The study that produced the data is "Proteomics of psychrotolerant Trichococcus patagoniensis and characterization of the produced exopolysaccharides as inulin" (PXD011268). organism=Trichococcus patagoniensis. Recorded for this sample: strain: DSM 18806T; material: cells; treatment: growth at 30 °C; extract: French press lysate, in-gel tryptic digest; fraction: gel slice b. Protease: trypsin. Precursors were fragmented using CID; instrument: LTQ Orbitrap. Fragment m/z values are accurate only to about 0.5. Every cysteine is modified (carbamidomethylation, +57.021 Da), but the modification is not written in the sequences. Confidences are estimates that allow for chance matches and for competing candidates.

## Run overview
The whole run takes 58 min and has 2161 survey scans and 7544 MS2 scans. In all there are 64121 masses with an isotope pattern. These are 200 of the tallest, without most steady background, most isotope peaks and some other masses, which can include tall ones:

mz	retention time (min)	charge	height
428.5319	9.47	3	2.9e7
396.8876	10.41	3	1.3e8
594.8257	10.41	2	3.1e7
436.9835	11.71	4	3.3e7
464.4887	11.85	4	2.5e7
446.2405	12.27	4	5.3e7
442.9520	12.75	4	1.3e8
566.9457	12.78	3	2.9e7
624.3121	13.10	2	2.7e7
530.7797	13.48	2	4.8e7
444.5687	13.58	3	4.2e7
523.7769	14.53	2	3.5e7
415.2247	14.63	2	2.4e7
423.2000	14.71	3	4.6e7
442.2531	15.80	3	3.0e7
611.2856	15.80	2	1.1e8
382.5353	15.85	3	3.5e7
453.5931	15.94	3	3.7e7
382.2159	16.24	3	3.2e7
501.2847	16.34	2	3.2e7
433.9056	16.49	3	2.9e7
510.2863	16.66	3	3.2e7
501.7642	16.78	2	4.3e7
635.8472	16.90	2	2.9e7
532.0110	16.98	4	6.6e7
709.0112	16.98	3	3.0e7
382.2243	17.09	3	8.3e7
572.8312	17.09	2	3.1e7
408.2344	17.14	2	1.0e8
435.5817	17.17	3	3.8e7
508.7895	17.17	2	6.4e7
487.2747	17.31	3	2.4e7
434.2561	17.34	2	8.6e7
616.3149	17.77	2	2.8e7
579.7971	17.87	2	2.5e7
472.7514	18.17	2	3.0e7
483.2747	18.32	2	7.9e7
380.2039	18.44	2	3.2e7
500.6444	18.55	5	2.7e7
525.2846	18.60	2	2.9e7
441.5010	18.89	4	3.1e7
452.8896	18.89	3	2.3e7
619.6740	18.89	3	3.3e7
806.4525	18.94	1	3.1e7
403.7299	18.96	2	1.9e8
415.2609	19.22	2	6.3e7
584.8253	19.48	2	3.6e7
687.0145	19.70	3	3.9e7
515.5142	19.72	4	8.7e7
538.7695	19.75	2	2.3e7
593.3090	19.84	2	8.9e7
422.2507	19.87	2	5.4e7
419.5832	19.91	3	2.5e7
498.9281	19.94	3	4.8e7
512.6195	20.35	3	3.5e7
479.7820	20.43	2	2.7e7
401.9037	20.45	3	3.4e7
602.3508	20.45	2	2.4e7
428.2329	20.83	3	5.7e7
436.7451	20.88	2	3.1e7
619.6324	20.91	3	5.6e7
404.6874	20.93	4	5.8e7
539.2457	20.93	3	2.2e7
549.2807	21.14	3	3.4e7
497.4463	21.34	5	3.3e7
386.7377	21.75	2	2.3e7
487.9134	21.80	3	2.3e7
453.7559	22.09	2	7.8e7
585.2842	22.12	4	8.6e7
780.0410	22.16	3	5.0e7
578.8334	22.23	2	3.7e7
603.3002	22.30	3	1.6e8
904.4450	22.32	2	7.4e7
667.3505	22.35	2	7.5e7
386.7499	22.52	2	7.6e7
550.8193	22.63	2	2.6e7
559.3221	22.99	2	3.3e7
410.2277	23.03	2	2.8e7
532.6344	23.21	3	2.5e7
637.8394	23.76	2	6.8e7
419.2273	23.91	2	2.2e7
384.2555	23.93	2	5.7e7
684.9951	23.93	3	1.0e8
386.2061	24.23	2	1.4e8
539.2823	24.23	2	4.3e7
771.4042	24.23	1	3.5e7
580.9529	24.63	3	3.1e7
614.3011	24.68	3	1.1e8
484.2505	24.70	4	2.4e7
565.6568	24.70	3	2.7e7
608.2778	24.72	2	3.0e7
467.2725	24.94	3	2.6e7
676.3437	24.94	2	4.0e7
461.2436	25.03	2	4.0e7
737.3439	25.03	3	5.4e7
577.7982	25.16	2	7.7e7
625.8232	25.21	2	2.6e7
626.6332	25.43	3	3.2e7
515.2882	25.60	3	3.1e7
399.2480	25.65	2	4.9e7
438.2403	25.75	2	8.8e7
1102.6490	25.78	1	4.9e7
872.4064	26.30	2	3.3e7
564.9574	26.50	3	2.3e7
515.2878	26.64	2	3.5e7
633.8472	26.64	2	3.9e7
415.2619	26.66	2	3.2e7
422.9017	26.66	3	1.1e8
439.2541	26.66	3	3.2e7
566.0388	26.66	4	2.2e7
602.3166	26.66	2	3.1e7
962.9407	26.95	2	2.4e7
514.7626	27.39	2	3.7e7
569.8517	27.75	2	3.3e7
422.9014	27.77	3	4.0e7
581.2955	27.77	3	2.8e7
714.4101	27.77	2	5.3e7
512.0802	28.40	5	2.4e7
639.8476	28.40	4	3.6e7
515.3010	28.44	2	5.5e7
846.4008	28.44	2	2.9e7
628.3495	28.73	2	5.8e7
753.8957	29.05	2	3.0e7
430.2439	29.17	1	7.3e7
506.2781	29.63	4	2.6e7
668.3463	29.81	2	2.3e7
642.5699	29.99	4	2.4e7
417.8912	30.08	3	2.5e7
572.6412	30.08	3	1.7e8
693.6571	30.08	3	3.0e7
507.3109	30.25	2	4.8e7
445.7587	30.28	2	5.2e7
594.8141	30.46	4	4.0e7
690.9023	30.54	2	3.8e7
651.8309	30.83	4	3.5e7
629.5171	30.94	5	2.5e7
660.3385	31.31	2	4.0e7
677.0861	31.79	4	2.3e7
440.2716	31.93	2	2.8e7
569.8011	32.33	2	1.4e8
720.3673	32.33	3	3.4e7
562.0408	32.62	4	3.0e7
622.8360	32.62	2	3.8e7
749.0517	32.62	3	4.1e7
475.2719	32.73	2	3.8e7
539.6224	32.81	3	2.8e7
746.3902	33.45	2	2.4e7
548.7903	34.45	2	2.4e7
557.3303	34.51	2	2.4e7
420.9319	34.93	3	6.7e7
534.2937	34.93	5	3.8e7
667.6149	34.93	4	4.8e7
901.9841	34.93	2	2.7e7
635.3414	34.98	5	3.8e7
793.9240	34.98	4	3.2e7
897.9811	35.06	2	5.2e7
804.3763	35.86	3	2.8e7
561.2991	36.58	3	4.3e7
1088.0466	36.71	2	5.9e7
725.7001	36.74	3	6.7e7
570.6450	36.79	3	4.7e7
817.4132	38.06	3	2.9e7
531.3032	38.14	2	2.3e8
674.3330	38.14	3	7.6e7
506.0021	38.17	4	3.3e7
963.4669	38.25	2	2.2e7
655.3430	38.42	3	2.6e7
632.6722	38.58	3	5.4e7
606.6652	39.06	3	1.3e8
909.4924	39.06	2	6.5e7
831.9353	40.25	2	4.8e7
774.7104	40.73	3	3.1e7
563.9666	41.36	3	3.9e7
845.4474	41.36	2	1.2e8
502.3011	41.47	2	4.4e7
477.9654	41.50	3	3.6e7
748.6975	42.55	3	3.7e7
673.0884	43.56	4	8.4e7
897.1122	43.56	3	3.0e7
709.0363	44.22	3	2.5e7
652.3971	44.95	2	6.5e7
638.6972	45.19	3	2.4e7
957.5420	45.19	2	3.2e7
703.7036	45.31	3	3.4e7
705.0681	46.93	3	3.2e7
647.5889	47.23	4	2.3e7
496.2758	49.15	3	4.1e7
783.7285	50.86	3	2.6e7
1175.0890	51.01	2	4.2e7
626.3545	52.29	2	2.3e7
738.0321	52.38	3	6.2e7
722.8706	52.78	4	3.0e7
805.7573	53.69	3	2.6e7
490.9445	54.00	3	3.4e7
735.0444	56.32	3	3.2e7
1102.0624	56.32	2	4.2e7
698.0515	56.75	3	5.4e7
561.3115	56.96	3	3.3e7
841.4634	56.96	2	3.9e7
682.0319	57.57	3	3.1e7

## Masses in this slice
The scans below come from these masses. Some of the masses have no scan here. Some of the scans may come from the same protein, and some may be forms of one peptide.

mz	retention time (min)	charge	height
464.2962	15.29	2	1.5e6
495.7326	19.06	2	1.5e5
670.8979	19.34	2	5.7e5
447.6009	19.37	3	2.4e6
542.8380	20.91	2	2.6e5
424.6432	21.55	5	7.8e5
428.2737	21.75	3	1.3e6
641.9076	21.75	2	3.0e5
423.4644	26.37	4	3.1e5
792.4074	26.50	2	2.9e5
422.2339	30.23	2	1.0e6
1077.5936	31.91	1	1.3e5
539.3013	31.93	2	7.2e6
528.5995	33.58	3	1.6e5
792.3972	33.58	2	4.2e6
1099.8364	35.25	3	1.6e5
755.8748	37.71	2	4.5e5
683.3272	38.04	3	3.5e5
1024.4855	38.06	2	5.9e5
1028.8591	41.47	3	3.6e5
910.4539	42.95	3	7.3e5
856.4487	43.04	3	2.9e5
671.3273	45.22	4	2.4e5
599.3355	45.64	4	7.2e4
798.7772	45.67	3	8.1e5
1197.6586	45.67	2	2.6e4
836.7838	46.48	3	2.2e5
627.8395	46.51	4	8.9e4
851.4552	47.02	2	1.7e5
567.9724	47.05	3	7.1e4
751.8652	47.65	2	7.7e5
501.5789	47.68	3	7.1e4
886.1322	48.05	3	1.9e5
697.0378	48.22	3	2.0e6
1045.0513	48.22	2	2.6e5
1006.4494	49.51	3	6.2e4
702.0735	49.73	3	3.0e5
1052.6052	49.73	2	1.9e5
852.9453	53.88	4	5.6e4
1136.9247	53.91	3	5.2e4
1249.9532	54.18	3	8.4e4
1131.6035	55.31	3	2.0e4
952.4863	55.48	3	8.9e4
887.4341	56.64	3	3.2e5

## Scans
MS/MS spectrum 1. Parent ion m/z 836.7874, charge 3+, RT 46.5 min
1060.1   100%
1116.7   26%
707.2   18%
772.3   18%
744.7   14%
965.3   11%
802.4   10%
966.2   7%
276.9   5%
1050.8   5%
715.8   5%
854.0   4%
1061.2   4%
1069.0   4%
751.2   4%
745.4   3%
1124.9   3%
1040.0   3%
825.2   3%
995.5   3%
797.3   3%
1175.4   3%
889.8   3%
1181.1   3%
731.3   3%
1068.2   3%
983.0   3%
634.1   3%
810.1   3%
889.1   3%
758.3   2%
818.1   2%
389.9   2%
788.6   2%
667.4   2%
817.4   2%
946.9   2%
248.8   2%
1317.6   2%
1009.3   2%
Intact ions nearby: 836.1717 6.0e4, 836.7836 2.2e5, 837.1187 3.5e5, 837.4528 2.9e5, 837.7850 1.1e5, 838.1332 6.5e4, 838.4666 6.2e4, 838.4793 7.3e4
Ranking:
1. LYIPEQMGMRNPIYATSIGLIK | 0.99
From: Cell division protein FtsA (ftsA, A0A2T5IR26)
Explained peaks: 731.3 y7 | 802.4 y8 | 965.3 y9 | 1175.4 y11 | 817.4 y15^2 | 946.9 y17^2 | 1060.1 y19^2 | 1116.7 y20^2 | 744.7 y20^3 | 276.9 b2 | 389.9 b3 | 667.4 b11^2 | 715.8 b12^2 | 772.3 b13^2 | 854.0 b14^2 | 1040.0 b18^2 | 1124.9 b20^2 | 966.2 y9+i

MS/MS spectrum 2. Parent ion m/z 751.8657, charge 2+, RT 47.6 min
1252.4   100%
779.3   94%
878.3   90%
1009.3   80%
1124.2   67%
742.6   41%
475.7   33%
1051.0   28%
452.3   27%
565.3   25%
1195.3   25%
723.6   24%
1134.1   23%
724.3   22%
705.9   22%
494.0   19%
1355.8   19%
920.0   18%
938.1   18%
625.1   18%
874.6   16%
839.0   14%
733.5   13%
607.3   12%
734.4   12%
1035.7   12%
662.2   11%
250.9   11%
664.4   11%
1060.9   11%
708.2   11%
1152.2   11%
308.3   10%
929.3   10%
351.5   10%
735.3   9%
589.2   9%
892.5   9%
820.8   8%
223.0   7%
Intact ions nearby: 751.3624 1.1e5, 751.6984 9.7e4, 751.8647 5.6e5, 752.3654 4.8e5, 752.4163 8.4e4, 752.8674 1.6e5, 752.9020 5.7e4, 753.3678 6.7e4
Ranking:
1. SYGADMVDVLTGFK | 0.99
From: Phosphoglucomutase (C8U37_106131, A0A2T5IMG8)
Explained peaks: 565.3 y5 | 664.4 y6 | 779.3 y7 | 878.3 y8 | 1009.3 y9 | 1124.2 y10 | 1195.3 y11 | 1252.4 y12 | 708.2 y13^2 | 250.9 b2 | 494.0 b5 | 625.1 b6 | 724.3 b7 | 839.0 b8 | 938.1 b9 | 1051.0 b10 | 1152.2 b11 | 589.2 y11-H2O^2 | 223.0 a2 | 742.6 parent-H2O^2

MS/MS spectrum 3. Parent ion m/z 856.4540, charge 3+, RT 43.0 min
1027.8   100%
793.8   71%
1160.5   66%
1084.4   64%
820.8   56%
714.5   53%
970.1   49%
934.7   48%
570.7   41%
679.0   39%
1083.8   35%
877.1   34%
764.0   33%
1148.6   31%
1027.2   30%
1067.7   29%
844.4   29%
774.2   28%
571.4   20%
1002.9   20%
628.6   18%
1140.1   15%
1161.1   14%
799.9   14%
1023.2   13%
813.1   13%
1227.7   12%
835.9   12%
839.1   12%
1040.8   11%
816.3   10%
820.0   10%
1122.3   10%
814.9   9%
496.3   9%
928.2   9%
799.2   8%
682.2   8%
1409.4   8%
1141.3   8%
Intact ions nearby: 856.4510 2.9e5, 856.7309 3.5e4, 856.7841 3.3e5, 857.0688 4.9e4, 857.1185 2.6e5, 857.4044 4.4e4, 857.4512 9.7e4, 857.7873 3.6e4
Ranking:
1. LGTELDADILVATDPDADRLGAAVR | 0.99
From: Phosphoglucomutase (C8U37_106131, A0A2T5IMG8)
Explained peaks: 628.6 y12^2 | 679.0 y13^2 | 764.0 y15^2 | 877.1 y17^2 | 934.7 y18^2 | 970.1 y19^2 | 1027.8 y20^2 | 1084.4 y21^2 | 1148.6 y22^2 | 799.9 y23^3 | 1227.7 y24^2 | 496.3 b5-H2O | 1067.7 b21-H2O^2 | 570.7 y11^2 or b11^2 | 714.5 y14^2 or b14^2 | 820.8 y16^2 or b16^2

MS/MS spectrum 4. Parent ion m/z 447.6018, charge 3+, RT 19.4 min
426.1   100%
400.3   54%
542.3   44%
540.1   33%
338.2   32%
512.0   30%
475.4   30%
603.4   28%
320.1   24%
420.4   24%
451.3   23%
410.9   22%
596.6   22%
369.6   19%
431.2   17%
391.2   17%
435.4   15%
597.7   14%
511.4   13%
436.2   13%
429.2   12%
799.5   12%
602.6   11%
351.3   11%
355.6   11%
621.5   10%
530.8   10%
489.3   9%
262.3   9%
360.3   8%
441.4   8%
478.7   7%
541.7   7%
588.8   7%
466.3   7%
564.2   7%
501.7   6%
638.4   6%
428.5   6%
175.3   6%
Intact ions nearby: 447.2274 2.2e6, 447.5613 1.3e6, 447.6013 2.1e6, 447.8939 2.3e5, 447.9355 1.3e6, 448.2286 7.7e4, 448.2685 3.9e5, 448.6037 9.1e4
Ranking:
1. KAAGTLPVNGTALK | 0.99
From: Phosphoglucomutase (C8U37_106131, A0A2T5IMG8)
Explained peaks: 489.3 y5 | 603.4 y6 | 799.5 y8 | 400.3 y8^2 | 429.2 b5 | 542.3 b6 | 320.1 b7^2 | 369.6 b8^2 | 541.7 b12^2 | 588.8 b13-H2O^2

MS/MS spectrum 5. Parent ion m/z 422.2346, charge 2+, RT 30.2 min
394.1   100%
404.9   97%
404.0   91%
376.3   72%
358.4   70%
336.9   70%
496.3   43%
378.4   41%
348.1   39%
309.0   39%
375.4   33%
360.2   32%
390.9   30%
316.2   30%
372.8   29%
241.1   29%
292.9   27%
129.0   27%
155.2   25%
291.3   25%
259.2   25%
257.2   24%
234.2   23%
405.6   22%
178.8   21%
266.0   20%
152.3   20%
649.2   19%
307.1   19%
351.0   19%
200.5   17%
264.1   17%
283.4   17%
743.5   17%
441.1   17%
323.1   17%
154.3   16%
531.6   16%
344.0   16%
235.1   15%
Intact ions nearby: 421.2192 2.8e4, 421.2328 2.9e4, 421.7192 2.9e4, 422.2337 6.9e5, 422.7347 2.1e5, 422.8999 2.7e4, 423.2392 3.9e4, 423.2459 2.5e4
Ranking: unassigned

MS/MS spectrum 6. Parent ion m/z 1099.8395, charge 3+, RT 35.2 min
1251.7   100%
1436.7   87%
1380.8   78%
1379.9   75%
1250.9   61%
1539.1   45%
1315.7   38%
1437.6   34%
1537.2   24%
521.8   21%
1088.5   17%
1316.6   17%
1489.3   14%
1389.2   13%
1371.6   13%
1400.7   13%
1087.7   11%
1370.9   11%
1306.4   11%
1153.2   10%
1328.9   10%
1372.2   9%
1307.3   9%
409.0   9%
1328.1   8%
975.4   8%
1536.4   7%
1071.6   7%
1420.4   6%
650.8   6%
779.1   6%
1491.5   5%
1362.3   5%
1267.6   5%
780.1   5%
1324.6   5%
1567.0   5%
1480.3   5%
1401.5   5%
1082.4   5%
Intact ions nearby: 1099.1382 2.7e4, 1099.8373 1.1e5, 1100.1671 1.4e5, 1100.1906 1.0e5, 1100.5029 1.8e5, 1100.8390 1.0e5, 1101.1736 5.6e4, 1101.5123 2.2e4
Ranking:
1. QPTVIEEPVYEQETYADEDHYEESLVGK | 0.90
From: Cell division protein FtsA (ftsA, A0A2T5IR26)
Explained peaks: 1420.4 y12 | 1491.5 y13 | 1071.6 y18^2 | 1153.2 y19^2 | 1250.9 y21^2 | 1315.7 y22^2 | 1379.9 y23^2 | 1436.7 y24^2 | 975.4 b9-H2O | 1267.6 b11-H2O | 1324.6 b22-H2O^2 | 1389.2 b23-H2O^2 | 1489.3 b25-H2O^2 | 1371.6 y23-NH3^2 or y23-H2O^2 | 1539.1 b26-H2O^2 or b26-NH3^2

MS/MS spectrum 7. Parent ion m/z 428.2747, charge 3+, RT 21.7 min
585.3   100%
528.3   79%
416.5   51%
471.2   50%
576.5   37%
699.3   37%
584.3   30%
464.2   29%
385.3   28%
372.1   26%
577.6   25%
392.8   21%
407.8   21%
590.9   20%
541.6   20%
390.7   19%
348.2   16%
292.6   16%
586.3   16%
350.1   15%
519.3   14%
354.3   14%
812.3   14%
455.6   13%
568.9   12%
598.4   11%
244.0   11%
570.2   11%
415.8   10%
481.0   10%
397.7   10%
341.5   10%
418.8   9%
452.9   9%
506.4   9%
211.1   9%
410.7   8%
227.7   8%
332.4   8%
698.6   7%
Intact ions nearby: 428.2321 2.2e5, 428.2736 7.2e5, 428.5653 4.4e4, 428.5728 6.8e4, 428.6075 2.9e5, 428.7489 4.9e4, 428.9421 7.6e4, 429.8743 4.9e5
Ranking:
1. LNKLTELVKPK | 0.99
From: Ribosome-binding ATPase YchF (ychF, A0A2T5IIE0)
Explained peaks: 244.0 y2 | 372.1 y3 | 471.2 y4 | 584.3 y5 | 292.6 y5^2 | 407.8 y7^2 | 464.2 y8^2 | 528.3 y9^2 | 585.3 y10^2 | 390.7 y10^3 | 699.3 b6 | 350.1 b6^2 | 812.3 b7 | 568.9 b10^2 | 348.2 y6-H2O^2 | 519.3 y9-H2O^2 | 397.7 b7-H2O^2

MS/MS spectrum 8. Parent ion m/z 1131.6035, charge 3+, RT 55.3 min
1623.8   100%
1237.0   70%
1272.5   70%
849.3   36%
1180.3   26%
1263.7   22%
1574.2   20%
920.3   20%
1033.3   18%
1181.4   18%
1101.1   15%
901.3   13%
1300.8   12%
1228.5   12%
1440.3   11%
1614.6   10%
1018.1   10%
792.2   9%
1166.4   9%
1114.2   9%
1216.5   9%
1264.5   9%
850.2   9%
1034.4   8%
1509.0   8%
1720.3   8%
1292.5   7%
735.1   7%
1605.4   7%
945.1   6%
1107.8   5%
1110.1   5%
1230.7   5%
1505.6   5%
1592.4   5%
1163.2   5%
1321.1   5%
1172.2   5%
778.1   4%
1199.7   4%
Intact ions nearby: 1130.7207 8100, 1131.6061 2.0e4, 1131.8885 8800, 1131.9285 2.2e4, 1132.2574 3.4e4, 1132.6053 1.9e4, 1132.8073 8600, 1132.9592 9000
Ranking:
1. NLFLLTTKPVLYVANISEEDVIAGGDNEMVK | 0.90
From: Ribosome-binding ATPase YchF (ychF, A0A2T5IIE0)
Explained peaks: 735.1 y6 | 792.2 y7 | 849.3 y8 | 920.3 y9 | 1033.3 y10 | 1505.6 y14 | 1592.4 y15 | 1237.0 b22^2 | 1272.5 b23^2 | 1509.0 b28^2 | 1623.8 b30^2 | 1263.7 b23-H2O^2 | 901.3 b16^2 or y17-H2O^2 | 1228.5 b22-H2O^2 or b22-NH3^2 | 1574.2 b29^2 or y29-H2O^2 | 850.2 y8+i | 1034.4 y10+i

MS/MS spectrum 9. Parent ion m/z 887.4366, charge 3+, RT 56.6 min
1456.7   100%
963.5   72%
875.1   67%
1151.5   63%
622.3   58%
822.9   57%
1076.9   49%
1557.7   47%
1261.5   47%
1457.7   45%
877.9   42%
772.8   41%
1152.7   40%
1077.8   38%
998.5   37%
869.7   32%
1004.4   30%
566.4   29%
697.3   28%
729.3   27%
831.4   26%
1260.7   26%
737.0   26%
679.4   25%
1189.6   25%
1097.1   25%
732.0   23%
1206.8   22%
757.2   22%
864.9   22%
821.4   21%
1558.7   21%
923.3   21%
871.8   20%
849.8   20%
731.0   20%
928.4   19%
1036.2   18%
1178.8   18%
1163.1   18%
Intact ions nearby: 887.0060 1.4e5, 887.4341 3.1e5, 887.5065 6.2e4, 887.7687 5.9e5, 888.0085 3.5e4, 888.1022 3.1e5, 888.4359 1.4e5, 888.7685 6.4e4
Ranking:
1. FRSEAPADFASIAVSITEDFGNSTK | 0.90
From: Phosphoglucomutase (C8U37_106131, A0A2T5IMG8)
Explained peaks: 998.5 y9 | 732.0 b14^2 | 1004.4 b19^2 or b9-NH3

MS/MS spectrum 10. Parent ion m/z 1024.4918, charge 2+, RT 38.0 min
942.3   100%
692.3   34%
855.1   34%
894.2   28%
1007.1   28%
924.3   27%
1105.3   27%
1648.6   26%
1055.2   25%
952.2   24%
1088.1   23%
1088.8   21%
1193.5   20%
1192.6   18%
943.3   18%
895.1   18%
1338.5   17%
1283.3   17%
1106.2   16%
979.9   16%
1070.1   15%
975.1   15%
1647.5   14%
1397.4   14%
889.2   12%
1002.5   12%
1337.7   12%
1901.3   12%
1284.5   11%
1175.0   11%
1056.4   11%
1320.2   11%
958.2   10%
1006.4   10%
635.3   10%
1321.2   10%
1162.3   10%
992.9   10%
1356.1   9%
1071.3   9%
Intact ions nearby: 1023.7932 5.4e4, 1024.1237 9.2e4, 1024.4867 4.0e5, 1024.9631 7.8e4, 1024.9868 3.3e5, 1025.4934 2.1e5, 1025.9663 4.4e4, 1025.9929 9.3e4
Ranking:
1. AETVSYNDLLSYGSMQAAK | 0.99
From: Ribosome-binding ATPase YchF (ychF, A0A2T5IIE0)
Explained peaks: 635.3 y6 | 692.3 y7 | 855.1 y8 | 942.3 y9 | 1055.2 y10 | 1283.3 y12 | 1397.4 y13 | 1647.5 y15 | 1193.5 b11 | 979.9 y18-H2O^2 | 975.1 b9-H2O | 1338.5 b12-H2O | 924.3 y17^2 or y9-H2O | 943.3 y9+i

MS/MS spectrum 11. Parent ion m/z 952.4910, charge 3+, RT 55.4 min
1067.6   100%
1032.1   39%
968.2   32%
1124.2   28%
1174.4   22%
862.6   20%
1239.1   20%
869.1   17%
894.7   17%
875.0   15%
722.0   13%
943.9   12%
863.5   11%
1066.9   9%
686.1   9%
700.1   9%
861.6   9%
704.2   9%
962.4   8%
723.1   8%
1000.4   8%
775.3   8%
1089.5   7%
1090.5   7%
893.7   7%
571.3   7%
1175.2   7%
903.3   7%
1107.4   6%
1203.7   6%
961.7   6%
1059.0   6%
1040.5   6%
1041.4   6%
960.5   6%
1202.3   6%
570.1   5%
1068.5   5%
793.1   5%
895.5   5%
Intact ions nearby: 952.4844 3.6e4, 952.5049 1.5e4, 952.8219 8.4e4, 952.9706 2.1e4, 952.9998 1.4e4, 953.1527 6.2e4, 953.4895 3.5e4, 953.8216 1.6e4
Ranking:
1. SYQETIAQWNNFALLESTLKEELK | 0.90
From: Phosphoglucomutase (C8U37_106131, A0A2T5IMG8)
Explained peaks: 875.0 y15^2 | 968.2 y16^2 | 1032.1 y17^2 | 1067.6 y18^2 | 1124.2 y19^2 | 1239.1 y21^2 | 1107.4 b9 | 775.3 b7-H2O | 1089.5 b9-H2O

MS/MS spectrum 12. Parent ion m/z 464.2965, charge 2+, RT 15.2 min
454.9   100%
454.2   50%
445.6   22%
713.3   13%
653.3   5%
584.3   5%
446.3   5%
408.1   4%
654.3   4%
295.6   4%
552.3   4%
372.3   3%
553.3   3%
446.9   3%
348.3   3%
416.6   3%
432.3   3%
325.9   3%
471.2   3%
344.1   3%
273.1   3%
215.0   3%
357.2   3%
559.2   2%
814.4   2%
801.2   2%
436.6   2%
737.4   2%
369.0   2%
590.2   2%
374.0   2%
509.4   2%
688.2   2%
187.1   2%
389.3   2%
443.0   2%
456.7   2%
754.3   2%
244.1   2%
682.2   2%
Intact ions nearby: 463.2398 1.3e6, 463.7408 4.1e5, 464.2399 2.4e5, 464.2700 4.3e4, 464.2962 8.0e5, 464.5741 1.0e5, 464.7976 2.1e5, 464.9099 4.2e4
Against scan 7, this peptide measures about 355.22 Da lighter. Recurring here: scan 7's y2, y3, y4 and y5. Shifted by that mass: that scan's b6 to 344.1 (b3 here).
Ranking:
1. LTELVKPK | 0.99
From: Ribosome-binding ATPase YchF (ychF, A0A2T5IIE0)
Explained peaks: 244.1 y2 | 372.3 y3 | 471.2 y4 | 584.3 y5 | 713.3 y6 | 357.2 y6^2 | 814.4 y7 | 215.0 b2 | 344.1 b3 | 454.2 y4-NH3 | 187.1 a2 | 454.9 parent-H2O^2

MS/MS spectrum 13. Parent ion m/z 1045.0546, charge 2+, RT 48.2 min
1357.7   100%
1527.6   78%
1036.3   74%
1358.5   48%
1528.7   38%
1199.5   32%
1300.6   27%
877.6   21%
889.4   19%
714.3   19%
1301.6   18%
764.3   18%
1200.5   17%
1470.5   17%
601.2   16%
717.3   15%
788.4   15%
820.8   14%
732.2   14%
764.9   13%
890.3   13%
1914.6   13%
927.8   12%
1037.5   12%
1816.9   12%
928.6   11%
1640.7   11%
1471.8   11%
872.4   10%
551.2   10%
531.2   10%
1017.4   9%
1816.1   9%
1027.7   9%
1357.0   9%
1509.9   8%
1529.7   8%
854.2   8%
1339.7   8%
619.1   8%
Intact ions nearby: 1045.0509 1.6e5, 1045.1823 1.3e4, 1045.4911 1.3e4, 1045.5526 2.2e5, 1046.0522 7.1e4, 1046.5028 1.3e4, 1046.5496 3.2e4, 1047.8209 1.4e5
Ranking:
1. AYTLLGLGTYFTAGEKEVR | 0.99
From: Ribosome-binding ATPase YchF (ychF, A0A2T5IIE0)
Explained peaks: 531.2 y4 | 717.3 y6 | 788.4 y7 | 889.4 y8 | 1199.5 y10 | 1300.6 y11 | 1357.7 y12 | 1470.5 y13 | 1527.6 y14 | 764.3 y14^2 | 1640.7 y15 | 820.8 y15^2 | 877.6 y16^2 | 927.8 y17^2 | 619.1 b6 | 732.2 b7 | 1339.7 y12-H2O | 601.2 b6-H2O | 714.3 b7-H2O | 872.4 b9-H2O or y8-NH3 | 1358.5 y12+i | 1528.7 y14+i

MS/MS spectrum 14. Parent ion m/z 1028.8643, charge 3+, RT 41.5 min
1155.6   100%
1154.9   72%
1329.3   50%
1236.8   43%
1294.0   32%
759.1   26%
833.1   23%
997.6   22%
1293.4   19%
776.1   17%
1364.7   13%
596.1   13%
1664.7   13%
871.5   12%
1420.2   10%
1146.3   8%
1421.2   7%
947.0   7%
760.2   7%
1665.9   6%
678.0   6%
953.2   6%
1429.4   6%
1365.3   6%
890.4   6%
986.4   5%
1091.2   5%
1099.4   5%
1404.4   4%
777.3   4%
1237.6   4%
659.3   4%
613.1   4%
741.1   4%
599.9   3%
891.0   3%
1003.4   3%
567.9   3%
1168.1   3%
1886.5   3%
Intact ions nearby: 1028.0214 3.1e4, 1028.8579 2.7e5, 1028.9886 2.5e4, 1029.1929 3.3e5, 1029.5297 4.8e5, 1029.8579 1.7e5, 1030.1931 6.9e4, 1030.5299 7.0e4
Ranking:
1. AGVEAANYPFATIDPNVGVVEVPDERLNK | 0.99
From: Ribosome-binding ATPase YchF (ychF, A0A2T5IIE0)
Explained peaks: 659.3 y5 | 871.5 y7 | 1099.4 y9 | 599.9 y10^2 | 678.0 y12^2 | 1664.7 y15 | 833.1 y15^2 | 890.4 y16^2 | 947.0 y17^2 | 997.6 y18^2 | 1154.9 y21^2 | 1236.8 y22^2 | 1294.0 y23^2 | 1329.3 y24^2 | 1364.7 y25^2 | 1429.4 y26^2 | 613.1 b7 | 776.1 b8 | 1091.2 b11 | 1886.5 b19 | 1420.2 y26-H2O^2 | 596.1 b7-NH3 | 1003.4 b10-NH3 | 759.1 b15^2 or b8-NH3 | 1146.3 y21-H2O^2 or y21-NH3^2 | 777.3 b8+i

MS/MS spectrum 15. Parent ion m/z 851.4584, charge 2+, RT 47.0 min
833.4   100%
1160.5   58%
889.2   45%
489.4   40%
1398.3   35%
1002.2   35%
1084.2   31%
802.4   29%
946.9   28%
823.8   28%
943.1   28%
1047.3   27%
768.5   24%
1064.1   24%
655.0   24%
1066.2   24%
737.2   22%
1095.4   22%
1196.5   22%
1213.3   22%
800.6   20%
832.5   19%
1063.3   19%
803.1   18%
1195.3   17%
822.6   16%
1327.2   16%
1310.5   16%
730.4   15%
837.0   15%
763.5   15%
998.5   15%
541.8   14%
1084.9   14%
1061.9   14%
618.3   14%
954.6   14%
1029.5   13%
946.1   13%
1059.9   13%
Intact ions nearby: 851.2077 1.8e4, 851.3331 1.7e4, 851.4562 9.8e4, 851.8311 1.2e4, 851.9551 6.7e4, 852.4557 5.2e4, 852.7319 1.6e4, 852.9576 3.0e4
Ranking:
1. DISIILNTTLENAER | 0.99
From: Cell division protein FtsA (ftsA, A0A2T5IR26)
Explained peaks: 1047.3 y9 | 1160.5 y10 | 737.2 y13^2 | 655.0 b6 | 1084.2 b10 | 1213.3 b11 | 1398.3 b13 | 1195.3 b11-H2O | 1196.5 b11-NH3 | 1310.5 b12-NH3

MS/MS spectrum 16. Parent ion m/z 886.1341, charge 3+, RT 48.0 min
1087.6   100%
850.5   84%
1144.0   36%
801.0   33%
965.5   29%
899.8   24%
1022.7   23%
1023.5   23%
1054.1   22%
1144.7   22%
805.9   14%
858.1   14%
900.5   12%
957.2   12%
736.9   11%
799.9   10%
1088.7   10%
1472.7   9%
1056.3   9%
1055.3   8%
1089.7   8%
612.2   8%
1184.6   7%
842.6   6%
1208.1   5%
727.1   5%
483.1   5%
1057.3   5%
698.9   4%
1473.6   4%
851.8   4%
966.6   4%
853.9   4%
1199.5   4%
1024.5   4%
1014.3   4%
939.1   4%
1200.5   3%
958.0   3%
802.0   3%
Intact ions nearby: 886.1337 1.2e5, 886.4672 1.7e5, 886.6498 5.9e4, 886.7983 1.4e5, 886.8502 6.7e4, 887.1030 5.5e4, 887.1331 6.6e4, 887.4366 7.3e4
Ranking:
1. AGLQIEDMVVQPLAISSVAMNKGER | 0.90
From: Cell division protein FtsA (ftsA, A0A2T5IR26)
Explained peaks: 1472.7 y14 | 736.9 y14^2 | 801.0 y15^2 | 850.5 y16^2 | 899.8 y17^2 | 965.5 y18^2 | 1022.7 y19^2 | 1087.6 y20^2 | 1144.0 y21^2 | 1208.1 y22^2 | 805.9 y22^3 | 483.1 b5 | 612.2 b6 | 727.1 b7 | 858.1 b8 | 957.2 b9 | 1056.3 b10 | 1184.6 b11 | 799.9 y22-H2O^3 or y22-NH3^3 | 958.0 b9+i | 1057.3 b10+i | 1473.6 y14+i

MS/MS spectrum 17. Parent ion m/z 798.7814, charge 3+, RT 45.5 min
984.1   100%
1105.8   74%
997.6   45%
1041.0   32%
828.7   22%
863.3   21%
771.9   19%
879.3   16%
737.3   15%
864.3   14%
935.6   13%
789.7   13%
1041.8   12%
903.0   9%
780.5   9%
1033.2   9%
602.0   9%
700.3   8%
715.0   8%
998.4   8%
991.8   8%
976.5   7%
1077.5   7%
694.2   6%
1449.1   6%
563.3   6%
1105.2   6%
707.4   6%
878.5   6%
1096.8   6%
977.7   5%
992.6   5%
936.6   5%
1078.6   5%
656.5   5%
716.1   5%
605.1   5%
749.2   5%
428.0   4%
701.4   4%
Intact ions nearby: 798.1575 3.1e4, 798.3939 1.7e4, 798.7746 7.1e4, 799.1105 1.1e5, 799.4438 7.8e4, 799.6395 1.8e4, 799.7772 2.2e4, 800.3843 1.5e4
Ranking:
1. AIENPLTIEVGDEAELKAAGLIK | 0.90
From: Phosphoglucomutase (C8U37_106131, A0A2T5IMG8)
Explained peaks: 700.3 y7 | 707.4 y14^2 | 771.9 y15^2 | 828.7 y16^2 | 879.3 y17^2 | 935.6 y18^2 | 984.1 y19^2 | 656.5 y19^3 | 1041.0 y20^2 | 1105.8 y21^2 | 428.0 b4 | 1096.8 y21-H2O^2 | 903.0 b17-H2O^2 | 701.4 y7+i

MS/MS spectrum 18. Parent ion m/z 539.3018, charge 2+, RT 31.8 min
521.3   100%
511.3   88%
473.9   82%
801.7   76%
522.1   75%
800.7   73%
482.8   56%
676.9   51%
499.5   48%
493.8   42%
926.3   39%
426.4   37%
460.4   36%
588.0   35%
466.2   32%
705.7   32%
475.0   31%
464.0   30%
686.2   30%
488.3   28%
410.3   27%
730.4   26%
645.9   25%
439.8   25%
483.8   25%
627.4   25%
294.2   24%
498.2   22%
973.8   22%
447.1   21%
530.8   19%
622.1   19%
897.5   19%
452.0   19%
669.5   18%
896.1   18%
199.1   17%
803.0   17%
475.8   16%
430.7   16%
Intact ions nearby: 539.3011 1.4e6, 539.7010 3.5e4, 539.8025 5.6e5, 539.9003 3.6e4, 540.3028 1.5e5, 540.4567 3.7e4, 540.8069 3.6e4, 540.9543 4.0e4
Ranking:
1. YLAEIIEAR | 0.90
From: Cell division protein FtsA (ftsA, A0A2T5IR26)
Explained peaks: 488.3 y4 | 730.4 y6 | 801.7 y7 | 897.5 y8-NH3

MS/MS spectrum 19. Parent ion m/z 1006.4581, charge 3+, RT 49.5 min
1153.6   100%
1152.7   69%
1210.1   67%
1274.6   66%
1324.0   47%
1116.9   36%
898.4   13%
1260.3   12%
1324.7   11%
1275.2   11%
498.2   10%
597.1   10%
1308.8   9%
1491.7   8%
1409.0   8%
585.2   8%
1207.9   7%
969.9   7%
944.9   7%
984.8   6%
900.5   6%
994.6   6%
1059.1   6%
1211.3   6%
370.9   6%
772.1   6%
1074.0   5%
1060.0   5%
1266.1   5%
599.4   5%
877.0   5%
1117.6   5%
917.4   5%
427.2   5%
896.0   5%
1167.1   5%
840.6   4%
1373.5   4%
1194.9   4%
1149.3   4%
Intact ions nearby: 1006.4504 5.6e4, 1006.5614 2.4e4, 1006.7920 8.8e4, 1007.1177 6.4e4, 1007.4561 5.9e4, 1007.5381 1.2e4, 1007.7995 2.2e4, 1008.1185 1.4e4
Ranking:
1. SLGLVESVDDAEEMMGASIEHQPNEDSK | 0.90
From: Gluconate kinase (FGGY family) (C8U37_12330, A0A2T5IBQ5)
Explained peaks: 1116.9 y20^2 | 1210.1 y22^2 | 1274.6 y23^2 | 1324.0 y24^2 | 599.4 b6 | 900.5 b9

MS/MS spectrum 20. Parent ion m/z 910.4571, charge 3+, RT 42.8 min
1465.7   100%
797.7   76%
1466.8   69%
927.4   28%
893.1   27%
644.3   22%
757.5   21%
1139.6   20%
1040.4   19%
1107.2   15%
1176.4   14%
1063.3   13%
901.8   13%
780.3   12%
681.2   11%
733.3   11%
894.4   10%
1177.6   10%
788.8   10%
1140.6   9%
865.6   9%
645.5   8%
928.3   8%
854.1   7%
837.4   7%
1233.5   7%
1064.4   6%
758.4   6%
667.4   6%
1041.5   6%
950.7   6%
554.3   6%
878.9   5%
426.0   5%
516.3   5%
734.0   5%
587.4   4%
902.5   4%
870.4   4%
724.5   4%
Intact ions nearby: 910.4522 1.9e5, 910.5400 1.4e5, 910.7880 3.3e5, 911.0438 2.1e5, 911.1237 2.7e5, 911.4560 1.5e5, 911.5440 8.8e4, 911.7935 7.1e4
Ranking:
1. AGVEAANYPFATIDPNVGVVEVPDER | 0.60
2. YFKKNSLFYGFTGTPLFDENNVK | 0.20
From: Ribosome-binding ATPase YchF (ychF, A0A2T5IIE0), if the peptide is right
Explained peaks for the first candidate: 516.3 y4 | 894.4 b18^2 | 644.3 b13-H2O^2

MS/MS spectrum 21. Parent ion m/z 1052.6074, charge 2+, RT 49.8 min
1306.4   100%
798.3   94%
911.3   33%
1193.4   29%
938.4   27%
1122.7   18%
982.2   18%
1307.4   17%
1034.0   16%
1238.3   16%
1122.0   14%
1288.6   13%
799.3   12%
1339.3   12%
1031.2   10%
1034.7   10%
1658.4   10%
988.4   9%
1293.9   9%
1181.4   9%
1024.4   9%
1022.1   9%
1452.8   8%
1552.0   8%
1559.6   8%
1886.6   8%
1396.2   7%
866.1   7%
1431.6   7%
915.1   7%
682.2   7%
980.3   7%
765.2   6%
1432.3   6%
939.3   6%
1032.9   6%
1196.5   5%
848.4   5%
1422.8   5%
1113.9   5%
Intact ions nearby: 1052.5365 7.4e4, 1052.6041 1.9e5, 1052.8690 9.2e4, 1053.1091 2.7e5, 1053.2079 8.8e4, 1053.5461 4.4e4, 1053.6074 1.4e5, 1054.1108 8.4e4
Ranking:
1. DLPGGIVLTGGAAALPGVVDLAK | 0.99
From: Cell division protein FtsA (ftsA, A0A2T5IR26)
Explained peaks: 798.3 y8 | 911.3 y9 | 982.2 y10 | 1181.4 y13 | 1238.3 y14 | 1339.3 y15 | 1452.8 y16 | 938.4 y21^2 | 765.2 b8 | 866.1 b9 | 980.3 b11 | 1193.4 b14 | 1306.4 b15 | 1559.6 b18 | 1886.6 b21 | 848.4 b9-H2O | 1288.6 b15-H2O | 799.3 y8+i | 1307.4 b15+i

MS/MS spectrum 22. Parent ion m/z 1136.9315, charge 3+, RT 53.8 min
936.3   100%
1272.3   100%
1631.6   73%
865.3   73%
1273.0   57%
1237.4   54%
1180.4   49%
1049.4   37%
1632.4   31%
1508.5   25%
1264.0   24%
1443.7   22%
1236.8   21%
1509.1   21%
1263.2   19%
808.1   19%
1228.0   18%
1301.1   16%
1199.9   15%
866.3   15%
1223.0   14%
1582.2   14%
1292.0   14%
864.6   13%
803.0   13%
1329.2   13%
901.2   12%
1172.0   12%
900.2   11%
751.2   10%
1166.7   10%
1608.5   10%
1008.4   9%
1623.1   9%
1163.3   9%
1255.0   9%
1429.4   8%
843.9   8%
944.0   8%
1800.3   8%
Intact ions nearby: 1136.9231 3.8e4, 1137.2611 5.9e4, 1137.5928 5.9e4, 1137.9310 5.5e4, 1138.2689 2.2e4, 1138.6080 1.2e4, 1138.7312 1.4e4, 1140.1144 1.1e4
Against scan 8, the neutral mass is about 15.98 Da heavier. The peaks in common include scan 8's b22^2 and b23^2. Moved by the same mass, divided by the ion's charge: scan 8's b30^2 to 1631.6, y6 to 751.2, y7 to 808.1, y8 to 865.3, y9 to 936.3.
Ranking:
1. NLFLLTTKPVLYVANISEEDVIAGGDNEM[Oxidation]VK | 0.90
From: Ribosome-binding ATPase YchF (ychF, A0A2T5IIE0)
Explained peaks: 751.2 y6 | 808.1 y7 | 865.3 y8 | 936.3 y9 | 1049.4 y10 | 1263.2 y12 | 1608.5 y15 | 901.2 b16^2 | 1180.4 b21^2 | 1237.4 b22^2 | 1272.3 b23^2 | 1301.1 b24^2 | 1631.6 b30^2 | 1228.0 b22-H2O^2 | 1292.0 b24-H2O^2 | 1172.0 b21-NH3^2 or b21-H2O^2 | 1582.2 b29^2 or y29-H2O^2 | 866.3 y8+i

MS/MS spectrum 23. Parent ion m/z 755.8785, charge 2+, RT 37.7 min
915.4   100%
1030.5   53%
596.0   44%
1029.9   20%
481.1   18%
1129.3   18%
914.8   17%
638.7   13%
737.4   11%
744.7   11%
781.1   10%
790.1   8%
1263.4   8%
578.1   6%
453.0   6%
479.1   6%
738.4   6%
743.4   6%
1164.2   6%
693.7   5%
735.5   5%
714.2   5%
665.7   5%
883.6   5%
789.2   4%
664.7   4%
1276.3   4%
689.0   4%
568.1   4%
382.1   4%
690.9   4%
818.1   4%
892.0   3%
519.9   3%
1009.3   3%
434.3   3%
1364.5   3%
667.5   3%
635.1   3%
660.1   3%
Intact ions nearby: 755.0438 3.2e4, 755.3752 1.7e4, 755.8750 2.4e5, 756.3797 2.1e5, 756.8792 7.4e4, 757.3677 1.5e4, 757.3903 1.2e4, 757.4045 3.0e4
Ranking:
1. FSFVDPEGGDLVTK | 0.99
From: Cell division protein FtsA (ftsA, A0A2T5IR26)
Explained peaks: 689.0 y7 | 818.1 y8 | 915.4 y9 | 1030.5 y10 | 1129.3 y11 | 1276.3 y12 | 638.7 y12^2 | 382.1 b3 | 481.1 b4 | 596.0 b5 | 1164.2 b11 | 1263.4 b12 | 1364.5 b13 | 578.1 b5-H2O | 453.0 a4 | 568.1 a5

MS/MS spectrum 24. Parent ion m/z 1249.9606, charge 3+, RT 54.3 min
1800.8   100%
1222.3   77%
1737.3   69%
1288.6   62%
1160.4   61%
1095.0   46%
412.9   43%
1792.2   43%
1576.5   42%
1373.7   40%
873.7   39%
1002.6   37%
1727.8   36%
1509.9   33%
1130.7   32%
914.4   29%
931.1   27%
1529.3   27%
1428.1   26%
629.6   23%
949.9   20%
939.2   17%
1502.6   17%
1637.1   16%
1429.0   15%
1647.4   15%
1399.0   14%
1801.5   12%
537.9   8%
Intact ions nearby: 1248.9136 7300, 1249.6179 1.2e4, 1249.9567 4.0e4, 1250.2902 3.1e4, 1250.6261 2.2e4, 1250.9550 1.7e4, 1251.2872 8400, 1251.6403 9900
Ranking:
1. IEEEVAELDDEEKAEFLSELGIEQSGLDQLIQK as its M+1 isotope | 0.70
2. IEEEVAELDDEEKAEFLSELGIEQSGLDQ[Deamidated]LIQK | 0.15
From: Ribosome-binding ATPase YchF (ychF, A0A2T5IIE0)
Explained peaks for the first candidate: 629.6 y5 | 914.4 y8 | 939.2 b16^2 | 1160.4 b20^2 | 1373.7 b24^2 | 1502.6 b27^2 | 1737.3 b31^2 | 1800.8 b32^2 | 1727.8 b31-H2O^2

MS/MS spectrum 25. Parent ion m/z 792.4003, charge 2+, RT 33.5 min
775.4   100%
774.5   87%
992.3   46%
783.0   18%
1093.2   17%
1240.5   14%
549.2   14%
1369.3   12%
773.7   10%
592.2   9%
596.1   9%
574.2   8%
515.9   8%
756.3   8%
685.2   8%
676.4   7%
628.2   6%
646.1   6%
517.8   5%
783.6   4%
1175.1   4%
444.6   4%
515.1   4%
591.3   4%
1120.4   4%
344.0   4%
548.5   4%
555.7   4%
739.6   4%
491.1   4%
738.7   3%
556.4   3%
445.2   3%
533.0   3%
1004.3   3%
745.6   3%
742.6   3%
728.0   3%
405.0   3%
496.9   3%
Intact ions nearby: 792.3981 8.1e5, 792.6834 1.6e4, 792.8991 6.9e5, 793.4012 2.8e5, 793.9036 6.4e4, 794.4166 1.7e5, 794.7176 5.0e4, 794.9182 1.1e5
Ranking:
1. TIEFTPEEEVYVK | 0.90
From: Ribosome-binding ATPase YchF (ychF, A0A2T5IIE0)
Explained peaks: 992.3 y8 | 1093.2 y9 | 1240.5 y10 | 1369.3 y11 | 685.2 y11^2 | 344.0 b3 | 592.2 b5 | 574.2 b5-H2O | 783.0 parent-H2O^2

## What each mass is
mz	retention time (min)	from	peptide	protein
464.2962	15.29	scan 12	LTELVKPK	ychF
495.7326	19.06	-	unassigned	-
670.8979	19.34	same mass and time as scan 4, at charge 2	KAAGTLPVNGTALK	Phosphoglucomutase (A0A2T5IMG8)
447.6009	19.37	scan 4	KAAGTLPVNGTALK	Phosphoglucomutase (A0A2T5IMG8)
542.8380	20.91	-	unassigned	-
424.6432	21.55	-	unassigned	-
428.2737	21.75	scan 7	LNKLTELVKPK	ychF
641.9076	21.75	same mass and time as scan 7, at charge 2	LNKLTELVKPK	ychF
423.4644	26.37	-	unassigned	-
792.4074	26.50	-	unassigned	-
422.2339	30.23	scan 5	unassigned	-
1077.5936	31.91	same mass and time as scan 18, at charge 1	YLAEIIEAR	ftsA
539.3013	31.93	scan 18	YLAEIIEAR	ftsA
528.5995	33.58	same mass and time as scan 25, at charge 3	TIEFTPEEEVYVK	ychF
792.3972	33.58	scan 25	TIEFTPEEEVYVK	ychF
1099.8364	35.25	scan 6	QPTVIEEPVYEQETYADEDHYEESLVGK	ftsA
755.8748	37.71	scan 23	FSFVDPEGGDLVTK	ftsA
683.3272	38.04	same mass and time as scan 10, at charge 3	AETVSYNDLLSYGSMQAAK	ychF
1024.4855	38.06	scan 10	AETVSYNDLLSYGSMQAAK	ychF
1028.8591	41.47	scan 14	AGVEAANYPFATIDPNVGVVEVPDERLNK	ychF
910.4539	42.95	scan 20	AGVEAANYPFATIDPNVGVVEVPDER (uncertain)	ychF, if the peptide is right
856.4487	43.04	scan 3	LGTELDADILVATDPDADRLGAAVR	Phosphoglucomutase (A0A2T5IMG8)
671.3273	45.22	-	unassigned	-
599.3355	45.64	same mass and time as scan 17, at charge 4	AIENPLTIEVGDEAELKAAGLIK	Phosphoglucomutase (A0A2T5IMG8)
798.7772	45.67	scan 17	AIENPLTIEVGDEAELKAAGLIK	Phosphoglucomutase (A0A2T5IMG8)
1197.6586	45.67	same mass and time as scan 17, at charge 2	AIENPLTIEVGDEAELKAAGLIK	Phosphoglucomutase (A0A2T5IMG8)
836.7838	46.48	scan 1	LYIPEQMGMRNPIYATSIGLIK	ftsA
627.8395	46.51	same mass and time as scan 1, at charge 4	LYIPEQMGMRNPIYATSIGLIK	ftsA
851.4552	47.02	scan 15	DISIILNTTLENAER	ftsA
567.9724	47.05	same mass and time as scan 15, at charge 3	DISIILNTTLENAER	ftsA
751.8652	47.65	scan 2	SYGADMVDVLTGFK	Phosphoglucomutase (A0A2T5IMG8)
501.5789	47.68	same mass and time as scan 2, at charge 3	SYGADMVDVLTGFK	Phosphoglucomutase (A0A2T5IMG8)
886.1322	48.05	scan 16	AGLQIEDMVVQPLAISSVAMNKGER	ftsA
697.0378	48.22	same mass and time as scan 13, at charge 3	AYTLLGLGTYFTAGEKEVR	ychF
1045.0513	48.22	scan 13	AYTLLGLGTYFTAGEKEVR	ychF
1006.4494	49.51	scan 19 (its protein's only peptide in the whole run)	SLGLVESVDDAEEMMGASIEHQPNEDSK	Gluconate kinase (FGGY family) (A0A2T5IBQ5) (rests on one peptide)
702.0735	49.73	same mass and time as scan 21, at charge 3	DLPGGIVLTGGAAALPGVVDLAK	ftsA
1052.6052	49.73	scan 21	DLPGGIVLTGGAAALPGVVDLAK	ftsA
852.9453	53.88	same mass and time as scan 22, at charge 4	NLFLLTTKPVLYVANISEEDVIAGGDNEM[Oxidation]VK	ychF
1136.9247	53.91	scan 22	NLFLLTTKPVLYVANISEEDVIAGGDNEM[Oxidation]VK	ychF
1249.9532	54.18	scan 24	IEEEVAELDDEEKAEFLSELGIEQSGLDQLIQK as its M+1 isotope (uncertain)	ychF
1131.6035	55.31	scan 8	NLFLLTTKPVLYVANISEEDVIAGGDNEMVK	ychF
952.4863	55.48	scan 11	SYQETIAQWNNFALLESTLKEELK	Phosphoglucomutase (A0A2T5IMG8)
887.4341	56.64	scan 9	FRSEAPADFASIAVSITEDFGNSTK	Phosphoglucomutase (A0A2T5IMG8)

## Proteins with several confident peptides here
- Scans 1, 6, 15, 16, 18, 21 and 23: 7 peptides of Cell division protein FtsA (ftsA, A0A2T5IR26). These scans cover residues 191-215, 241-269, 305-313, 332-354, 363-384 and 416-443 of its 453 residues.
- Scans 2, 3, 4, 9, 11 and 17: 6 peptides of Phosphoglucomutase (C8U37_106131, A0A2T5IMG8). These scans cover residues 2-25, 179-201, 292-316, 343-356, 370-383 and 481-505 of its 575 residues.
- Scans 7, 8, 10, 12, 13, 14, 22, 24 and 25: 8 peptides of Ribosome-binding ATPase YchF (ychF, A0A2T5IIE0). These scans cover residues 25-61, 180-223, 243-294 and 322-340 of its 366 residues. Scan 20 may belong here too.